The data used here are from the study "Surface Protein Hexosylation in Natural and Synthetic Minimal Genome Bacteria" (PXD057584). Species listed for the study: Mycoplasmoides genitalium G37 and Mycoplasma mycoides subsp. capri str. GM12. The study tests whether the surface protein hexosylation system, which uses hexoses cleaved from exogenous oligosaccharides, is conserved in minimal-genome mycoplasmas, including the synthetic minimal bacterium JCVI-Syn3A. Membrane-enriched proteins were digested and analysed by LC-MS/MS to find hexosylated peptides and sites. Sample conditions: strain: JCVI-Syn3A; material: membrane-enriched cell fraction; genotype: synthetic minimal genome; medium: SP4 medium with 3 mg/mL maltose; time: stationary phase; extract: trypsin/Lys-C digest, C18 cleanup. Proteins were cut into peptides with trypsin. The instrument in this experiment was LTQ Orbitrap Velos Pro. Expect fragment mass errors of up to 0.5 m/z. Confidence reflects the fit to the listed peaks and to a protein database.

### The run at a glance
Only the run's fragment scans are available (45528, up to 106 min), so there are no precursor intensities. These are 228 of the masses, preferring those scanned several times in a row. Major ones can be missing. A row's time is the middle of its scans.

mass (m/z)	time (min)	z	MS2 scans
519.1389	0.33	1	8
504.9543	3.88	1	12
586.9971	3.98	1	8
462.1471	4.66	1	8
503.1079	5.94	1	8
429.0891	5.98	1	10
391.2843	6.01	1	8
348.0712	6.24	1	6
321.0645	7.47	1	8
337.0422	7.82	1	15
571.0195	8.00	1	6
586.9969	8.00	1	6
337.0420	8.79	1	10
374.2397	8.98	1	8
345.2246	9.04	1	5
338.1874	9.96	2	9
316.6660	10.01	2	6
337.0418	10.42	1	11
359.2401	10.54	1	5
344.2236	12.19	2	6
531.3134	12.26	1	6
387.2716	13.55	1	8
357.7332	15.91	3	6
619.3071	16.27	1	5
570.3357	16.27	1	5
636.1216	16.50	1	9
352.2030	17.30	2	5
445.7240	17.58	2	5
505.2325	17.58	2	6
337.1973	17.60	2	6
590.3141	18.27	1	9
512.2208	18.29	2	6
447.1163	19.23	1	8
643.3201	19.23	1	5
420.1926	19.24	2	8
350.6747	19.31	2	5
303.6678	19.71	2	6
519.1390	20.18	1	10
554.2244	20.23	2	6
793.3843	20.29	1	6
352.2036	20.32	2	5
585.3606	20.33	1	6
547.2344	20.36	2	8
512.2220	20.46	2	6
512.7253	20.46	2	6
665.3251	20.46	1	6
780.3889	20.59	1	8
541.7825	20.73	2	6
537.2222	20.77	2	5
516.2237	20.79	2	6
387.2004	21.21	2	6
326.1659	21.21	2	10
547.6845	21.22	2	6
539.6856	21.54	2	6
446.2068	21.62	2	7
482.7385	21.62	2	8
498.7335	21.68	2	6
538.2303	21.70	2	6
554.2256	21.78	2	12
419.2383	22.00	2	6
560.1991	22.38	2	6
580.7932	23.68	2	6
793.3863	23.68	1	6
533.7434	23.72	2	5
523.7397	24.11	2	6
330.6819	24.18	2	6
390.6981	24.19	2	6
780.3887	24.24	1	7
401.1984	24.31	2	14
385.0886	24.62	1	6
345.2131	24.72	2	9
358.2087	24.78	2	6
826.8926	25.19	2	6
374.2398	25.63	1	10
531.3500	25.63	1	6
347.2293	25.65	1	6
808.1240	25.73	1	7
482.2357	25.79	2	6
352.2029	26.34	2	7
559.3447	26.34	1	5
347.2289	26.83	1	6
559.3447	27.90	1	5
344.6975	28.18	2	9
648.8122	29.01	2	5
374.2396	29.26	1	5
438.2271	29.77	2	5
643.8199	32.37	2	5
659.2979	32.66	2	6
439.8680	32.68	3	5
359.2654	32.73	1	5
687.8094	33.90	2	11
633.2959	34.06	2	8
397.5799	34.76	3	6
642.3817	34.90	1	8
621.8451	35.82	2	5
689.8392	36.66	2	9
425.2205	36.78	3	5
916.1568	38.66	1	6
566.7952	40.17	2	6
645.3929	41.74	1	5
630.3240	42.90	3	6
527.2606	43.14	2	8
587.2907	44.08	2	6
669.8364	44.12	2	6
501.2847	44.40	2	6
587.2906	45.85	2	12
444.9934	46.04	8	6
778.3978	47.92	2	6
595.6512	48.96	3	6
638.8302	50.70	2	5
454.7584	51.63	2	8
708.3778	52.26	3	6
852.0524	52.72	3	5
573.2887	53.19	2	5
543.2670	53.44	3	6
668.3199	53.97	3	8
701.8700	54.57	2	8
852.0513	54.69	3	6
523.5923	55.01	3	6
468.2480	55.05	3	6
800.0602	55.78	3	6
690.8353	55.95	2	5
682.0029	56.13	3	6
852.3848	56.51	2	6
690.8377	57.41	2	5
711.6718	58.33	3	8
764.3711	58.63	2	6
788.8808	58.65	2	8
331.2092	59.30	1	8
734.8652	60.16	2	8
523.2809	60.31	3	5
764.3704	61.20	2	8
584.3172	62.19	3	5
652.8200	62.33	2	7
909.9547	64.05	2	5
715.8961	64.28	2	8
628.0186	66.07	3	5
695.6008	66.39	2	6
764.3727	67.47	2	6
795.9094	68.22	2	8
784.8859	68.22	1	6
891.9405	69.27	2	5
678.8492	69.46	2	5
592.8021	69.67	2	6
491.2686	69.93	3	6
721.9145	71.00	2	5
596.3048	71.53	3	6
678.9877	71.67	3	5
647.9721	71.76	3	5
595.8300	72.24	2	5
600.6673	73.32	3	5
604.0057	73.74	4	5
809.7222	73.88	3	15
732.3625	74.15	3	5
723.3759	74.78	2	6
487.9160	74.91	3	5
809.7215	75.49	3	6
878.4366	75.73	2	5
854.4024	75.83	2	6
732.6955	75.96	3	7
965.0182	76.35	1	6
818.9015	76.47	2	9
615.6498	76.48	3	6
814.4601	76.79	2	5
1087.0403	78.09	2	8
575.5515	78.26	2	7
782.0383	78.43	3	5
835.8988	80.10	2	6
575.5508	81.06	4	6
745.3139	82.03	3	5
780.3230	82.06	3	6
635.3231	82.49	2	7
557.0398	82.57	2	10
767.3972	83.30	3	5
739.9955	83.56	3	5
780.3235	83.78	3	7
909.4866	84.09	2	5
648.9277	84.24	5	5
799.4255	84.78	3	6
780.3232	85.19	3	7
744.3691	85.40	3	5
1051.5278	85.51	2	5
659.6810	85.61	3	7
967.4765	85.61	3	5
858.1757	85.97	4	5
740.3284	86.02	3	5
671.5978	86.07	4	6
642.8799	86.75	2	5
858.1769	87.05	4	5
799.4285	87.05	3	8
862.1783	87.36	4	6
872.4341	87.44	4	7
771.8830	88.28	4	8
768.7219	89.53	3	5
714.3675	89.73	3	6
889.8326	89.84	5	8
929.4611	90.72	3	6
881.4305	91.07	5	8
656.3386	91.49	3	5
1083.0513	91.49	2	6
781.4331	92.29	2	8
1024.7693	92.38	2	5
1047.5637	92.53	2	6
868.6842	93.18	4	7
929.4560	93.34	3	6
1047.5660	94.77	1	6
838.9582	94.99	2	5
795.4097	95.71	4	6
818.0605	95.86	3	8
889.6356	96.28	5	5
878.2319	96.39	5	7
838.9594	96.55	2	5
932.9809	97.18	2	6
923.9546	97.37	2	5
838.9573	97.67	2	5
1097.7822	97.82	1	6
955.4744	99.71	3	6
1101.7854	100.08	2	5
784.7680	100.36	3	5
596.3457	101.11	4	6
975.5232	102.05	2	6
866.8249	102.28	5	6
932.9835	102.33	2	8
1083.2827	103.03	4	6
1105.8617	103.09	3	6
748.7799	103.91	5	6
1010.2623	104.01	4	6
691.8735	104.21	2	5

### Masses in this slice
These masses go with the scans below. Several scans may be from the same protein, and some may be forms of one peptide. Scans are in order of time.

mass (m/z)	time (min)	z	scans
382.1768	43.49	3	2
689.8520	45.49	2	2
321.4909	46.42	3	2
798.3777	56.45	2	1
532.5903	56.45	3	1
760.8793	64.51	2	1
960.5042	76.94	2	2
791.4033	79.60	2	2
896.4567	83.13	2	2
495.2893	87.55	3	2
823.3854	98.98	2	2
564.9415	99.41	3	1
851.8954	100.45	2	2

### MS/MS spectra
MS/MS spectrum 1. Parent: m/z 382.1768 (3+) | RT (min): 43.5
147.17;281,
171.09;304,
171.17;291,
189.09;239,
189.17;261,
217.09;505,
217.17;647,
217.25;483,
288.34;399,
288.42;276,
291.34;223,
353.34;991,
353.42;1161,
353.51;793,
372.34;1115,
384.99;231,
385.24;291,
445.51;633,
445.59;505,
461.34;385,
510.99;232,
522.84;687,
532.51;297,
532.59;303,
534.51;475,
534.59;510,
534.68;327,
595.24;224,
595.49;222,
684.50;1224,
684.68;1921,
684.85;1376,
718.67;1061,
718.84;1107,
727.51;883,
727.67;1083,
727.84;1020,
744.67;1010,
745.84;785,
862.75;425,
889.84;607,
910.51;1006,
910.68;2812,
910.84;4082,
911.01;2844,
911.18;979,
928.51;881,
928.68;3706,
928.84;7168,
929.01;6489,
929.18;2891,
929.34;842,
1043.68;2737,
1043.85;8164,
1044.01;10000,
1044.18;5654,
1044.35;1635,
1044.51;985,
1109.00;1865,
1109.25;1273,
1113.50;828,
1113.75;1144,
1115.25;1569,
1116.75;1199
Peptide matches: unassigned

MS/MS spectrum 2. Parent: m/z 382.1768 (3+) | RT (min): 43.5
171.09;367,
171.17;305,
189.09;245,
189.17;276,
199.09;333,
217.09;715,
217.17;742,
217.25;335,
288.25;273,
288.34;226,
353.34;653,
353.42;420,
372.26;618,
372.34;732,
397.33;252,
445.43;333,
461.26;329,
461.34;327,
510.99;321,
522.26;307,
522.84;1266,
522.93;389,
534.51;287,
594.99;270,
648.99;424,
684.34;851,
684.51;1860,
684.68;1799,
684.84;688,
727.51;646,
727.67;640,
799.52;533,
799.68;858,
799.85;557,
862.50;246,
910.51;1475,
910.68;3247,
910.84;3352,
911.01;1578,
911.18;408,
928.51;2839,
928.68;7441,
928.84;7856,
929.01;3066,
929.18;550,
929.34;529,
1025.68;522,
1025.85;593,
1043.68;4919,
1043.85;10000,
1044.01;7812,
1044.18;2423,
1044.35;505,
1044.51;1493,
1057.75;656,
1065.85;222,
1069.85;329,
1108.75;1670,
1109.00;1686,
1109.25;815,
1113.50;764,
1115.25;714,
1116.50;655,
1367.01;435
Peptide matches:
#1 TDEDFDKFK, 30%
#2 something unlisted, 70%
From: Peptidase M13 family protein (TS59_0552, A0AAE2EJJ2, Mycoplasma mycoides), if the peptide is right
Fragment matches: 1043.85 (y(8)), 928.84 (y(7)), 684.51 (y(5)), 910.51 (y(7)-H2O), 799.68 (y(6)), 217.17 (b(2)), 353.34 (b(6)-H2O++), 1025.68 (y(8)-H2O), 461.26 (b(4))

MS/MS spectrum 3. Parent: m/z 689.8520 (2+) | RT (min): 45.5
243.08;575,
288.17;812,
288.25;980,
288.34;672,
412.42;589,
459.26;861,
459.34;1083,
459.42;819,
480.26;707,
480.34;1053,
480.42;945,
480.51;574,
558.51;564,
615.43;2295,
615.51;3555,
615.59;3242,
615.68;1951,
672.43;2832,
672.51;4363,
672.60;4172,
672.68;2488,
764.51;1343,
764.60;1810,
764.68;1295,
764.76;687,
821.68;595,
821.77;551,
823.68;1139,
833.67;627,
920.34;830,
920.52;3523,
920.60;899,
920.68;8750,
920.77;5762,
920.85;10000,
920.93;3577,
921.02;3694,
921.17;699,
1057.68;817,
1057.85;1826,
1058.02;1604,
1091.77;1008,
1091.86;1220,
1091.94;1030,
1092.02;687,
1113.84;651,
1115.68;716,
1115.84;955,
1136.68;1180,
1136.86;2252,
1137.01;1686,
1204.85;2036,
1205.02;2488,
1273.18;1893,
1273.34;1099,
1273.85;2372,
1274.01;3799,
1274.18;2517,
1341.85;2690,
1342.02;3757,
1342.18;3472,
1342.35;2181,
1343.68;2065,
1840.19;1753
Peptide matches:
#1 LETDPHAPTELR, 65%
#2 something unlisted, 35%
From: Peptidase M13 family protein (TS59_0552, A0AAE2EJJ2, Mycoplasma mycoides), if the peptide is right
Fragment matches: 920.85 (y(8)), 615.51 (y(5)), 1205.02 (b(11)), 1136.86 (y(10)), 764.60 (b(7)), 1091.86 (b(10)), 823.68 (y(7)), 459.34 (b(4)), 288.25 (y(2)), 833.67 (a(8)), 412.42 (y(7)++)

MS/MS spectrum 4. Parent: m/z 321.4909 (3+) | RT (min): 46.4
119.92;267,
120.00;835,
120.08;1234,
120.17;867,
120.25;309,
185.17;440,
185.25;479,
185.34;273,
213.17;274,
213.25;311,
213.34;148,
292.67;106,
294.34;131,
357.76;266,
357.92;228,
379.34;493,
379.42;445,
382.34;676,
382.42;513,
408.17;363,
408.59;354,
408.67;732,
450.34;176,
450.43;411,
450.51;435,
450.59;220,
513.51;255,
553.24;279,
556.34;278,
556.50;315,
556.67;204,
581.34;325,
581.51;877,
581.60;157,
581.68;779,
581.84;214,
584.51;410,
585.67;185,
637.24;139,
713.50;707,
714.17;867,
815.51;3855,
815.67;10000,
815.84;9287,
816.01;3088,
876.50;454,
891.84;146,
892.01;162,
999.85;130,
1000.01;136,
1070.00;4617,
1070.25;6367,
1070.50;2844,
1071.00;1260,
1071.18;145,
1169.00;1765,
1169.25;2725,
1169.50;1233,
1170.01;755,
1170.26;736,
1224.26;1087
Peptide matches:
#1 FPHMAMTK, 50%
#2 something unlisted, 50%
From: Large ribosomal subunit protein uL16 (rplP, Q6MSN2, Mycoplasma mycoides), if the peptide is right
Fragment matches: 815.67 (y(7)), 581.51 (y(5)), 120.17 (F immonium), 382.34 (b(3)), 379.34 (y(3)), 450.51 (y(4)), 584.51 (b(5)), 408.59 (y(7)++), 513.51 (b(4)), 585.67 (b(5) iso1)

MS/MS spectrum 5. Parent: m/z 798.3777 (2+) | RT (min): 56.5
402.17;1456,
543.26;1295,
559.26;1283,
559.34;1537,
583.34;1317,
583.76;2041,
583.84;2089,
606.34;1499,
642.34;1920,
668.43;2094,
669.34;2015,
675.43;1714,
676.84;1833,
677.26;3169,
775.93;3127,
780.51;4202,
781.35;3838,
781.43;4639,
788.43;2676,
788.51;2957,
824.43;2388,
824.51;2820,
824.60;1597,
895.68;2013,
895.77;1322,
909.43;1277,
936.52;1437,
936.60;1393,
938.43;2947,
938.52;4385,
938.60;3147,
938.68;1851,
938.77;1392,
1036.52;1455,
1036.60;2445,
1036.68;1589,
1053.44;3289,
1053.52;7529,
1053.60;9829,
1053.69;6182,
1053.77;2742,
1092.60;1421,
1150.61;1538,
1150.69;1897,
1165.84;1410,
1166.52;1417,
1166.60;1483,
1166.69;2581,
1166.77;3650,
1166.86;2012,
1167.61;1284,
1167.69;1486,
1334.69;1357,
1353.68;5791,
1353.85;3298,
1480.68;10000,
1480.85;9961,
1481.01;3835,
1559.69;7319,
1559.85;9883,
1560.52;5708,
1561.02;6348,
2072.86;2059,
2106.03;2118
Peptide matches:
#1 DGAWIDNHQIEAAR, 90%
From: Large ribosomal subunit protein uL16 (rplP, Q6MSN2, Mycoplasma mycoides)
Fragment matches: 1480.68 (y(13)), 1053.60 (y(9)), 938.52 (y(8)), 1166.77 (y(10)), 677.26 (y(11)++), 824.51 (y(7)), 1036.60 (y(9)-NH3), 583.84 (y(10)++), 1150.69 (b(10)), 559.34 (y(5)), 402.17 (a(4)), 1334.69 (y(11)-H2O), 543.26 (b(5)), 909.43 (b(8))

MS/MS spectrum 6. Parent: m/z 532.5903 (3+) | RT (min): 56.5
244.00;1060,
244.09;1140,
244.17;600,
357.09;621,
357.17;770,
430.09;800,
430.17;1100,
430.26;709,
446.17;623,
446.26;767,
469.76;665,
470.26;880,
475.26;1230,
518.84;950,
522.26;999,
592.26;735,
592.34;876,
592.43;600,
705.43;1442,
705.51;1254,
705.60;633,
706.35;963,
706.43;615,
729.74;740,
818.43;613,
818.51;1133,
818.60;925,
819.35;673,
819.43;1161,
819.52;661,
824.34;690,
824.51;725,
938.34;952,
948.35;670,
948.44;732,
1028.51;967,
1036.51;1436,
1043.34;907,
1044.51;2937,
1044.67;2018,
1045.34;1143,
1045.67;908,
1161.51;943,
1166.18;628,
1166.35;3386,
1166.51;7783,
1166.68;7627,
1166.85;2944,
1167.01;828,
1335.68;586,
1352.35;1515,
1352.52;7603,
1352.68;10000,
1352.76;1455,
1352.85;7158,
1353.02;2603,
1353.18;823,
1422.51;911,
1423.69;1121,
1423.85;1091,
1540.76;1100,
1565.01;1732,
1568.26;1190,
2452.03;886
The same neutral mass as scan 5, in a different charge state and at about the same time. Shared peaks include that scan's y(7), y(8) and y(10).
Peptide matches:
#1 DGAWIDNHQIEAAR, 95%
From: Large ribosomal subunit protein uL16 (rplP, Q6MSN2, Mycoplasma mycoides)
Fragment matches: 1352.68 (y(11)), 1166.51 (y(10)), 1036.51 (y(9)-NH3), 475.26 (y(12)+++), 244.09 (b(3)), 1423.69 (y(12)), 430.17 (b(4)), 938.34 (y(8)), 446.26 (y(4)), 824.51 (y(7)), 469.76 (y(8)++), 1335.68 (y(11)-NH3)

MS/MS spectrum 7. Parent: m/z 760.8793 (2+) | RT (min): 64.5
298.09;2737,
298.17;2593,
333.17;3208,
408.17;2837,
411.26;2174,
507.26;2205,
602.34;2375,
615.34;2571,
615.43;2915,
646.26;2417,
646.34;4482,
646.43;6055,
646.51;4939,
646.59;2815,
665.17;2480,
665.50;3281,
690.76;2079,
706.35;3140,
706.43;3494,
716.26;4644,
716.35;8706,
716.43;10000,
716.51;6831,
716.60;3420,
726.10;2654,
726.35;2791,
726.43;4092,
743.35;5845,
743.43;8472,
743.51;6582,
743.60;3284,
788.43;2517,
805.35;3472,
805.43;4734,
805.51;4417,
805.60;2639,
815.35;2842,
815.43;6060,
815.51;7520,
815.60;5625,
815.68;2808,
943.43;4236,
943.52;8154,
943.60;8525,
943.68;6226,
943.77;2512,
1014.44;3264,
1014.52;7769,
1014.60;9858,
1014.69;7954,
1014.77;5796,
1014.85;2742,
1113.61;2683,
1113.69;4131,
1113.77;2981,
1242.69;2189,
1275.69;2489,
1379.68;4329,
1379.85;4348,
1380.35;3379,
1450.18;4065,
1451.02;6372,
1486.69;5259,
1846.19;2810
Peptide matches:
#1 MFEVAQVNEQVAR, 90%
From: Large ribosomal subunit protein uL16 (rplP, Q6MSN2, Mycoplasma mycoides)
Fragment matches: 716.43 (y(6)), 1014.60 (y(9)), 943.60 (y(8)), 815.51 (y(7)), 805.43 (b(7)), 1113.69 (y(10)), 706.43 (b(6)), 408.17 (b(3)), 788.43 (b(7)-NH3), 1275.69 (b(11)), 602.34 (y(5)), 507.26 (b(4)), 1242.69 (y(11))

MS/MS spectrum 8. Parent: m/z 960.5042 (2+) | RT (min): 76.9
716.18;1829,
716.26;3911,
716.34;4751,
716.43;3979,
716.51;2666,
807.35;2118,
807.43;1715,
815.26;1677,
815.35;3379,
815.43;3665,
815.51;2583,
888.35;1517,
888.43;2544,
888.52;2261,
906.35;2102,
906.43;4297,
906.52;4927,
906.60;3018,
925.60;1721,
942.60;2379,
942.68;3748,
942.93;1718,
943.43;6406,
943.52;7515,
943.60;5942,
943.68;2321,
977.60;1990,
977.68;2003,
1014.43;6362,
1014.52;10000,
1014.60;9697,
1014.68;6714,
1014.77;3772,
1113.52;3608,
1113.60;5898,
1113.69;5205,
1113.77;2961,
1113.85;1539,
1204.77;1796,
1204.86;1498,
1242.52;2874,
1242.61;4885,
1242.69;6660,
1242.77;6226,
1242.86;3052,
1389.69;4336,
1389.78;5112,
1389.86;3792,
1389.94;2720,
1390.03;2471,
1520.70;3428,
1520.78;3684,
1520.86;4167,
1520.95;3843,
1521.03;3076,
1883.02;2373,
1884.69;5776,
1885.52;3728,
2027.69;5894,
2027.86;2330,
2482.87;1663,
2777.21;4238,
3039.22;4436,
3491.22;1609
Relative to scan 7, this peptide measures about 399.25 Da heavier. The peaks in common include that scan's y(6), y(7), y(8), y(9), y(10) and y(11). Moved by the same mass: that scan's b(3) to 807.35 (b(7) here), b(4) to 906.52 (b(8) here), b(7) to 1204.77 (b(11) here).
Peptide matches:
#1 KGTIMFEVAQVNEQVAR, 99%
From: Large ribosomal subunit protein uL16 (rplP, Q6MSN2, Mycoplasma mycoides)
Fragment matches: 1014.52 (y(9)), 943.52 (y(8)), 1242.69 (y(11)), 1113.60 (y(10)), 1389.78 (y(12)), 906.52 (b(8)), 716.34 (y(6)), 1520.86 (y(13)), 815.43 (y(7)), 888.43 (b(8)-H2O), 807.35 (b(7)), 977.68 (b(9)), 1204.77 (b(11)), 925.60 (y(8)-H2O)

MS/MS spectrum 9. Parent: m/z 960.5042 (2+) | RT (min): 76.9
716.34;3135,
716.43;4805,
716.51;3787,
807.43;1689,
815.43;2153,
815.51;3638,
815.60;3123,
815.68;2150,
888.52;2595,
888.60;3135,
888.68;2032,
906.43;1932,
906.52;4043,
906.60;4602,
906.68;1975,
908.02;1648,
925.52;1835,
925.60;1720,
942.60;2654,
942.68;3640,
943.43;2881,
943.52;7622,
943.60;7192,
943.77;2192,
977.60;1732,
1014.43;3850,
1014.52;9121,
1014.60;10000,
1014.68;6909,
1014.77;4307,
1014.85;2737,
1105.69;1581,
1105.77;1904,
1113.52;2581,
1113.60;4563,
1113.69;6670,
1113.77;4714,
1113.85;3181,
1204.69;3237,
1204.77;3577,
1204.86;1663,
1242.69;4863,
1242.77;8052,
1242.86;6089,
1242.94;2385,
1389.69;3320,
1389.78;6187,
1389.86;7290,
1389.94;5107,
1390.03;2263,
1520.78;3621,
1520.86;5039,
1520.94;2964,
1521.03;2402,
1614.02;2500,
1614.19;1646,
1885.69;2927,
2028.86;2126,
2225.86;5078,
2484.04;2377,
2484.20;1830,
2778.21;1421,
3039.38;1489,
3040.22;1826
Same precursor as scan 8 and at about the same time. The peaks in common include scan 8's y(6), y(7), y(8), y(9), y(10), y(11), y(12) and y(13).
Peptide matches:
#1 KGTIMFEVAQVNEQVAR, 99%
From: Large ribosomal subunit protein uL16 (rplP, Q6MSN2, Mycoplasma mycoides)
Fragment matches: 1014.60 (y(9)), 1242.77 (y(11)), 943.52 (y(8)), 1389.86 (y(12)), 1113.69 (y(10)), 1520.86 (y(13)), 716.43 (y(6)), 906.60 (b(8)), 815.51 (y(7)), 1204.77 (b(11)), 888.60 (b(8)-H2O), 1105.77 (b(10)), 925.52 (y(8)-H2O), 977.60 (b(9)), 807.43 (b(7))

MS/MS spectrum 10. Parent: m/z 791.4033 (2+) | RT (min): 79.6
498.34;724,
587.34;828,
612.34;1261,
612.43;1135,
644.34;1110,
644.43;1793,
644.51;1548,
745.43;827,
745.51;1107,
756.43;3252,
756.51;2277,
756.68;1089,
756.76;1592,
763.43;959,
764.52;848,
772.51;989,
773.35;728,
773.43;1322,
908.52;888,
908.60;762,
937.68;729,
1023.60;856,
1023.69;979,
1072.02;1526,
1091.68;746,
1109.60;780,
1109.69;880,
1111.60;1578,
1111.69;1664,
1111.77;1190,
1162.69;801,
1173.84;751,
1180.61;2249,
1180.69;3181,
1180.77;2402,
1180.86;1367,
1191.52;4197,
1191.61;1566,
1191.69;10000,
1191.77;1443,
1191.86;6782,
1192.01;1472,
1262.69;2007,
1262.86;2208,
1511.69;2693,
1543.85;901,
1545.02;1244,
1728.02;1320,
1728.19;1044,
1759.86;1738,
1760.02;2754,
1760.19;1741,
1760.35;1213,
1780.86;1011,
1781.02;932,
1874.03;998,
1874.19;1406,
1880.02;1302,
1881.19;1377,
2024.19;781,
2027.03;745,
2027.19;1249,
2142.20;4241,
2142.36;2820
Peptide matches:
#1 DEIIANYSLSSLEK, 60%
#2 something unlisted, 40%
From: Peptidase M13 family protein (TS59_0552, A0AAE2EJJ2, Mycoplasma mycoides), if the peptide is right
Fragment matches: 1111.69 (y(10)), 763.43 (y(7)), 908.52 (y(8)-H2O), 745.43 (y(7)-H2O)

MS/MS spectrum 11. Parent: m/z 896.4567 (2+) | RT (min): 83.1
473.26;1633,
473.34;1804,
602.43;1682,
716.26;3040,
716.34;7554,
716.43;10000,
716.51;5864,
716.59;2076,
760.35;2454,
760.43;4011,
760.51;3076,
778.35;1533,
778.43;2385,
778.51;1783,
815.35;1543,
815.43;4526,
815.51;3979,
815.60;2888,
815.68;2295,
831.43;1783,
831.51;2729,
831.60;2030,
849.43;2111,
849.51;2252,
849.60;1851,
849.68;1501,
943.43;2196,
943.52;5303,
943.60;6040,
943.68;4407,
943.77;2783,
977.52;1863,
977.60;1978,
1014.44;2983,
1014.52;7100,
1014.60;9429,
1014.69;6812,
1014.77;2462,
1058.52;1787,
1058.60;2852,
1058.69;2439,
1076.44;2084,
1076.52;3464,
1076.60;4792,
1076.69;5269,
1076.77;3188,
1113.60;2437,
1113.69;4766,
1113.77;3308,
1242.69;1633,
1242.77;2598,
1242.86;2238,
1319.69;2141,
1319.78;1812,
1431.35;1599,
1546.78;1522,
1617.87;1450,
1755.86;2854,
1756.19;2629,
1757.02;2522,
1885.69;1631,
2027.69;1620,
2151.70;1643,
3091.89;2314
Relative to scan 8, this peptide measures about 128.10 Da lighter. Shared peaks include that scan's y(6), y(7), y(8), y(9), y(10) and y(11). Shifted by that mass: scan 8's b(8) to 778.43 (b(7) here), b(9) to 849.51 (b(8) here), b(11) to 1076.69 (b(10) here).
Peptide matches:
#1 GTIMFEVAQVNEQVAR, 99%
From: Large ribosomal subunit protein uL16 (rplP, Q6MSN2, Mycoplasma mycoides)
Fragment matches: 716.43 (y(6)), 1014.60 (y(9)), 943.60 (y(8)), 1076.69 (b(10)), 1113.69 (y(10)), 815.43 (y(7)), 760.43 (b(7)-H2O), 1058.60 (b(10)-H2O), 831.51 (b(8)-H2O), 1242.77 (y(11)), 778.43 (b(7)), 849.51 (b(8)), 1319.69 (b(12)), 977.60 (b(9)), 473.34 (y(4)), 602.43 (y(5)), 1546.78 (b(14)), 1617.87 (b(15))

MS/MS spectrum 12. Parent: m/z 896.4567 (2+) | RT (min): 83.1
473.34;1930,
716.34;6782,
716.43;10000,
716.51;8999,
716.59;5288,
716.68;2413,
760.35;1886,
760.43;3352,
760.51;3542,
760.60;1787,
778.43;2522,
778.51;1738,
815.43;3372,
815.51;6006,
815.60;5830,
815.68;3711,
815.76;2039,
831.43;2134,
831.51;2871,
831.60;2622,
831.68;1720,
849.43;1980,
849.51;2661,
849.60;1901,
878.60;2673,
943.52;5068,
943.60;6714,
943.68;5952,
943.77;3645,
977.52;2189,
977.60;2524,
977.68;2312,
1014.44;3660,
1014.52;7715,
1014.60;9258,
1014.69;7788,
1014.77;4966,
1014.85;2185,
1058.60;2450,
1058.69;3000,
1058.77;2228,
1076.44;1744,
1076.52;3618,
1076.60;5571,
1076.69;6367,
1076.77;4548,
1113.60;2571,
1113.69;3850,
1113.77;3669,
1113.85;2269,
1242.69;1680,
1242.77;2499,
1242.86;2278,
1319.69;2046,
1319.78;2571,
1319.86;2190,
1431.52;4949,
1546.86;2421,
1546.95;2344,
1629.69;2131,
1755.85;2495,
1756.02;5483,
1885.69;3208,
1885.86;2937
Same precursor as scan 11 and at about the same time. Recurring here: that scan's b(14), y(4), y(6), y(7), y(8), y(9), y(10) and y(11).
Peptide matches:
#1 GTIMFEVAQVNEQVAR, 99%
From: Large ribosomal subunit protein uL16 (rplP, Q6MSN2, Mycoplasma mycoides)
Fragment matches: 716.43 (y(6)), 1014.60 (y(9)), 943.60 (y(8)), 1076.69 (b(10)), 815.51 (y(7)), 1113.69 (y(10)), 760.51 (b(7)-H2O), 1058.69 (b(10)-H2O), 831.51 (b(8)-H2O), 849.51 (b(8)), 1319.78 (b(12)), 977.60 (b(9)), 778.43 (b(7)), 1242.77 (y(11)), 1546.86 (b(14)), 473.34 (y(4))

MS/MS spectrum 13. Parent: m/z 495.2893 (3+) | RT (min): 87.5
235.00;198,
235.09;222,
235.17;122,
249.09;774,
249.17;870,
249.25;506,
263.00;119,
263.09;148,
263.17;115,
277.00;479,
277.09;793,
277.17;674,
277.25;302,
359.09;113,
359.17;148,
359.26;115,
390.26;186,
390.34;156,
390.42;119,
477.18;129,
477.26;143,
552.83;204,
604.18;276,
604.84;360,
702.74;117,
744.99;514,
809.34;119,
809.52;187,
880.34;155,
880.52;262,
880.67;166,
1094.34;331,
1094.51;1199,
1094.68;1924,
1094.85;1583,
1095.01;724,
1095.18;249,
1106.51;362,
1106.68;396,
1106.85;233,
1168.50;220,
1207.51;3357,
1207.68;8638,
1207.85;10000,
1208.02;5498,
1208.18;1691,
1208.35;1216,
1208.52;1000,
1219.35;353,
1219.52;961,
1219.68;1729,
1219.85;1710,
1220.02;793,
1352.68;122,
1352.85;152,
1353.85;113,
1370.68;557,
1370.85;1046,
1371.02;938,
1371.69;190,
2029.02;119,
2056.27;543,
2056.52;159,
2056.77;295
Peptide matches:
#1 LYLTIASHILPDK, 85%
#2 something unlisted, 15%
From: Peptidase M13 family protein (TS59_0552, A0AAE2EJJ2, Mycoplasma mycoides)
Fragment matches: 1207.85 (y(11)), 1094.68 (y(10)), 1370.85 (y(12)), 249.17 (a(2)), 277.09 (b(2)), 604.84 (y(11)++), 880.52 (y(8)), 809.52 (y(7)), 390.26 (b(3))

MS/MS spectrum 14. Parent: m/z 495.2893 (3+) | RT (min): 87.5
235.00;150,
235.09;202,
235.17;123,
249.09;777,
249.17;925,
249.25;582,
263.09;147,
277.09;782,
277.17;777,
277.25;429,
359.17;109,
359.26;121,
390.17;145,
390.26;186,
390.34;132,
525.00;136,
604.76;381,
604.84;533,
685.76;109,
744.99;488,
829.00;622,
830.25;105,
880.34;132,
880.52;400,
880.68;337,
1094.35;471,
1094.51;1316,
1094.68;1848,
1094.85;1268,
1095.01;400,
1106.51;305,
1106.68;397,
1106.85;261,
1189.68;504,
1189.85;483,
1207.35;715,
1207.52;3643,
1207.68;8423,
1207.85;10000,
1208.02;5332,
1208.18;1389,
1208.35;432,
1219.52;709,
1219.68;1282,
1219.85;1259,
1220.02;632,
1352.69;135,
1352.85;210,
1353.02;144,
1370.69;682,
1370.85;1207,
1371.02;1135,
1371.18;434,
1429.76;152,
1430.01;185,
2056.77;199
Peptide matches: no reliable match

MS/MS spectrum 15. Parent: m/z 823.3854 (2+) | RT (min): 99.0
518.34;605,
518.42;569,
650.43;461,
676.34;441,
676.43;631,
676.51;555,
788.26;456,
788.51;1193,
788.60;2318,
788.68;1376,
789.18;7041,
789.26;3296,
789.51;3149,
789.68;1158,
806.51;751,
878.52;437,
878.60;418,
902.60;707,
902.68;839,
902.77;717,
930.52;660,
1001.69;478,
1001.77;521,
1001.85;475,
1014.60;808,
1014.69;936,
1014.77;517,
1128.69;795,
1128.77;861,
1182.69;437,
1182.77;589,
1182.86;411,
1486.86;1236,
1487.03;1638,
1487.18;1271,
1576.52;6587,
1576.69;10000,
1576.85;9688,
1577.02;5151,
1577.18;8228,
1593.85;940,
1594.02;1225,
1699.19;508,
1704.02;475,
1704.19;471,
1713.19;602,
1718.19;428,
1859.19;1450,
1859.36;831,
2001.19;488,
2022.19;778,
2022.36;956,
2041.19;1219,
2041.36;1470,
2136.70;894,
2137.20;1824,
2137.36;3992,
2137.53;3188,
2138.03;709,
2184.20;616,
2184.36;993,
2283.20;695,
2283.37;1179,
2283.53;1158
Peptide matches:
#1 DYNAQEFFINWAK, 60%
#2 something unlisted, 40%
From: Peptidase M13 family protein (TS59_0552, A0AAE2EJJ2, Mycoplasma mycoides), if the peptide is right
Fragment matches: 1128.77 (b(9)), 518.34 (y(4)), 1182.77 (y(9))

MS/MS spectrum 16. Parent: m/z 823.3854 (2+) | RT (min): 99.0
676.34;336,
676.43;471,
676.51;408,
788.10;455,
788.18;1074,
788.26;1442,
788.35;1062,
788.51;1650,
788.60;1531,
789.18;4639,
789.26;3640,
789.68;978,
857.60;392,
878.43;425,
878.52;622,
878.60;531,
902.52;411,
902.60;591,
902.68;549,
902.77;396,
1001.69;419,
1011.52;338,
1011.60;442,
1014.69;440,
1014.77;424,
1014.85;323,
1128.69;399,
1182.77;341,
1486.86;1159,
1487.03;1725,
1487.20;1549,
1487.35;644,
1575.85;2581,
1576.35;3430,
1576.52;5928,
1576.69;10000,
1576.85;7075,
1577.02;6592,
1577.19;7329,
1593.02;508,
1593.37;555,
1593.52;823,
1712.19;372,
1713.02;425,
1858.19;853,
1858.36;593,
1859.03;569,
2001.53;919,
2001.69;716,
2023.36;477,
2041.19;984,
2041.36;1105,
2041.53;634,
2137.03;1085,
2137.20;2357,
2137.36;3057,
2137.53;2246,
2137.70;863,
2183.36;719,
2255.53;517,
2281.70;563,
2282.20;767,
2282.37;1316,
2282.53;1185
Peptide matches:
#1 DYNAQEFFINWAK, 60%
#2 something unlisted, 40%
From: Peptidase M13 family protein (TS59_0552, A0AAE2EJJ2, Mycoplasma mycoides), if the peptide is right
Fragment matches: 1128.69 (b(9)), 1182.77 (y(9))

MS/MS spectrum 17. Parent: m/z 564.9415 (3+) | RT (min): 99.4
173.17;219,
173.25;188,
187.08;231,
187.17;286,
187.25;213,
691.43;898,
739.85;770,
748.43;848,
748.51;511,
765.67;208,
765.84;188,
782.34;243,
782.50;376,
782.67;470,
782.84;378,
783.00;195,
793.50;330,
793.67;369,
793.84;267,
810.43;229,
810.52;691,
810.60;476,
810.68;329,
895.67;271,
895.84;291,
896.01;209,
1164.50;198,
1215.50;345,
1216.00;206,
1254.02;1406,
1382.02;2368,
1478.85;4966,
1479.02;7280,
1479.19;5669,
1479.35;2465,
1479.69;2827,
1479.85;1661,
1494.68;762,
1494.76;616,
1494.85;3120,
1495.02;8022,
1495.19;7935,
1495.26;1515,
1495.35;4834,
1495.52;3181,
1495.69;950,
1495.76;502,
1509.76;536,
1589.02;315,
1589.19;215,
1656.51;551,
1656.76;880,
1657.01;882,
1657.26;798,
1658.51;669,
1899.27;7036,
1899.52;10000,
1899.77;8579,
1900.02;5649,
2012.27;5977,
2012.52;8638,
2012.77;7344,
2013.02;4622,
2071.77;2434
Peptide matches: no confident match

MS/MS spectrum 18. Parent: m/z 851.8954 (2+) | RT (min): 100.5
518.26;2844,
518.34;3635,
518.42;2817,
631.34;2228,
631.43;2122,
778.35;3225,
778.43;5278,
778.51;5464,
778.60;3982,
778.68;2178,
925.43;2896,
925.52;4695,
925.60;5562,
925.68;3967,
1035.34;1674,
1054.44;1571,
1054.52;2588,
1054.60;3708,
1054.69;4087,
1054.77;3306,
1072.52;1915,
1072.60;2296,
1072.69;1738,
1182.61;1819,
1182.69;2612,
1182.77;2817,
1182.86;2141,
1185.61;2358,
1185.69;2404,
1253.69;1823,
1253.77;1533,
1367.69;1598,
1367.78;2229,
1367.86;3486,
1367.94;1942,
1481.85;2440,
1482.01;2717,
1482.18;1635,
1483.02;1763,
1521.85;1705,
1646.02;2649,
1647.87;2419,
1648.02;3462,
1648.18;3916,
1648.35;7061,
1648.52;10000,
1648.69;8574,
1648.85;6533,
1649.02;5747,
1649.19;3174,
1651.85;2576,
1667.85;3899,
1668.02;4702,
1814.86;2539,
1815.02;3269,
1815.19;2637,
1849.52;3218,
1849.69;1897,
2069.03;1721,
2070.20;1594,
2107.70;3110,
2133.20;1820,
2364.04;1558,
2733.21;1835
Peptide matches:
#1 (+57.02)-DYNAQEFFINWAK, 30%
#2 D(+57.02)YNAQEFFINWAK, 10%
#3 something unlisted, 60%
The fragments leave the site open.
From: Peptidase M13 family protein (TS59_0552, A0AAE2EJJ2, Mycoplasma mycoides), if the peptide is right
Fragment matches (best match): 925.60 (y(7)), 778.51 (y(6)), 1054.69 (y(8)), 518.34 (y(4)), 1367.86 (y(11)), 925.43 (b(7)), 1182.77 (y(9)), 1185.69 (b(9)), 1072.60 (b(8)), 631.34 (b(5)-H2O or y(5)), 1253.69 (y(10))

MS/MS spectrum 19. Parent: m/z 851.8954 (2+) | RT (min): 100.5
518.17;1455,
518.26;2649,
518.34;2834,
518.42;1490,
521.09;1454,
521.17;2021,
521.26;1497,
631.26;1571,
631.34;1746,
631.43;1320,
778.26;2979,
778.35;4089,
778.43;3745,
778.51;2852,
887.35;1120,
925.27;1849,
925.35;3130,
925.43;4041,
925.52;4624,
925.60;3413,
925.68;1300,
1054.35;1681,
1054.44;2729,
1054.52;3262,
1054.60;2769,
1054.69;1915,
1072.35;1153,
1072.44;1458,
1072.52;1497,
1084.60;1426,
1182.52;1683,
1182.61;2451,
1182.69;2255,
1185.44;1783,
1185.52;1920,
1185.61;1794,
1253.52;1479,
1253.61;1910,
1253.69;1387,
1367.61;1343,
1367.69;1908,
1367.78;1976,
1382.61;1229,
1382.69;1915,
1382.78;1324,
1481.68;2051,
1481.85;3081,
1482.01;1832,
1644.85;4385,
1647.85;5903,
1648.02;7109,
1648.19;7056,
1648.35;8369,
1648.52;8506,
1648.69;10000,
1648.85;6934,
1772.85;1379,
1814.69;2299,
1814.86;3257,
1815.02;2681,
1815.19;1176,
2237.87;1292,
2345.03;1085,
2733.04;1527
Peptide matches:
#1 (+57.02)-DYNAQEFFINWAK, 55%
#2 D(+57.02)YNAQEFFINWAK, 15%
#3 something unlisted, 30%
The fragments leave the site open.
From: Peptidase M13 family protein (TS59_0552, A0AAE2EJJ2, Mycoplasma mycoides), if the peptide is right
Fragment matches (best match): 925.52 (y(7)), 778.43 (y(6)), 1054.52 (y(8)), 518.34 (y(4)), 1182.61 (y(9)), 521.17 (b(4)), 1367.78 (y(11)), 1185.52 (b(9)), 1253.61 (y(10)), 1072.52 (b(8)), 631.43 (y(5))

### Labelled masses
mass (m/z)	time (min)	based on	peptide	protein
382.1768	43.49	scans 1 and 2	TDEDFDKFK (only a guess)	Peptidase M13 family protein (A0AAE2EJJ2), if the peptide is right
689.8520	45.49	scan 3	LETDPHAPTELR (uncertain)	Peptidase M13 family protein (A0AAE2EJJ2), if the peptide is right
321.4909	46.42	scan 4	FPHMAMTK (uncertain)	rplP, if the peptide is right
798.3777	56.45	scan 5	DGAWIDNHQIEAAR	rplP
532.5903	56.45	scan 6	DGAWIDNHQIEAAR	rplP
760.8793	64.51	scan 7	MFEVAQVNEQVAR	rplP
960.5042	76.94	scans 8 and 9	KGTIMFEVAQVNEQVAR	rplP
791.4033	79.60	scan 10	DEIIANYSLSSLEK (uncertain)	Peptidase M13 family protein (A0AAE2EJJ2), if the peptide is right
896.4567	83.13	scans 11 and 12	GTIMFEVAQVNEQVAR	rplP
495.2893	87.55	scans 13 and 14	LYLTIASHILPDK	Peptidase M13 family protein (A0AAE2EJJ2)
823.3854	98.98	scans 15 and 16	DYNAQEFFINWAK (uncertain)	Peptidase M13 family protein (A0AAE2EJJ2), if the peptide is right
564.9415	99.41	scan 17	unknown	-
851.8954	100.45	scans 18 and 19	(+57.02)-DYNAQEFFINWAK (uncertain)	Peptidase M13 family protein (A0AAE2EJJ2), if the peptide is right

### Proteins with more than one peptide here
- Scans 5, 6, 7, 8, 9, 11 and 12: 4 peptides of Large ribosomal subunit protein uL16 (rplP, Q6MSN2, Mycoplasma mycoides). These scans cover residues 38-51 and 99-115 of its 137 residues. Scan 4 may belong here too.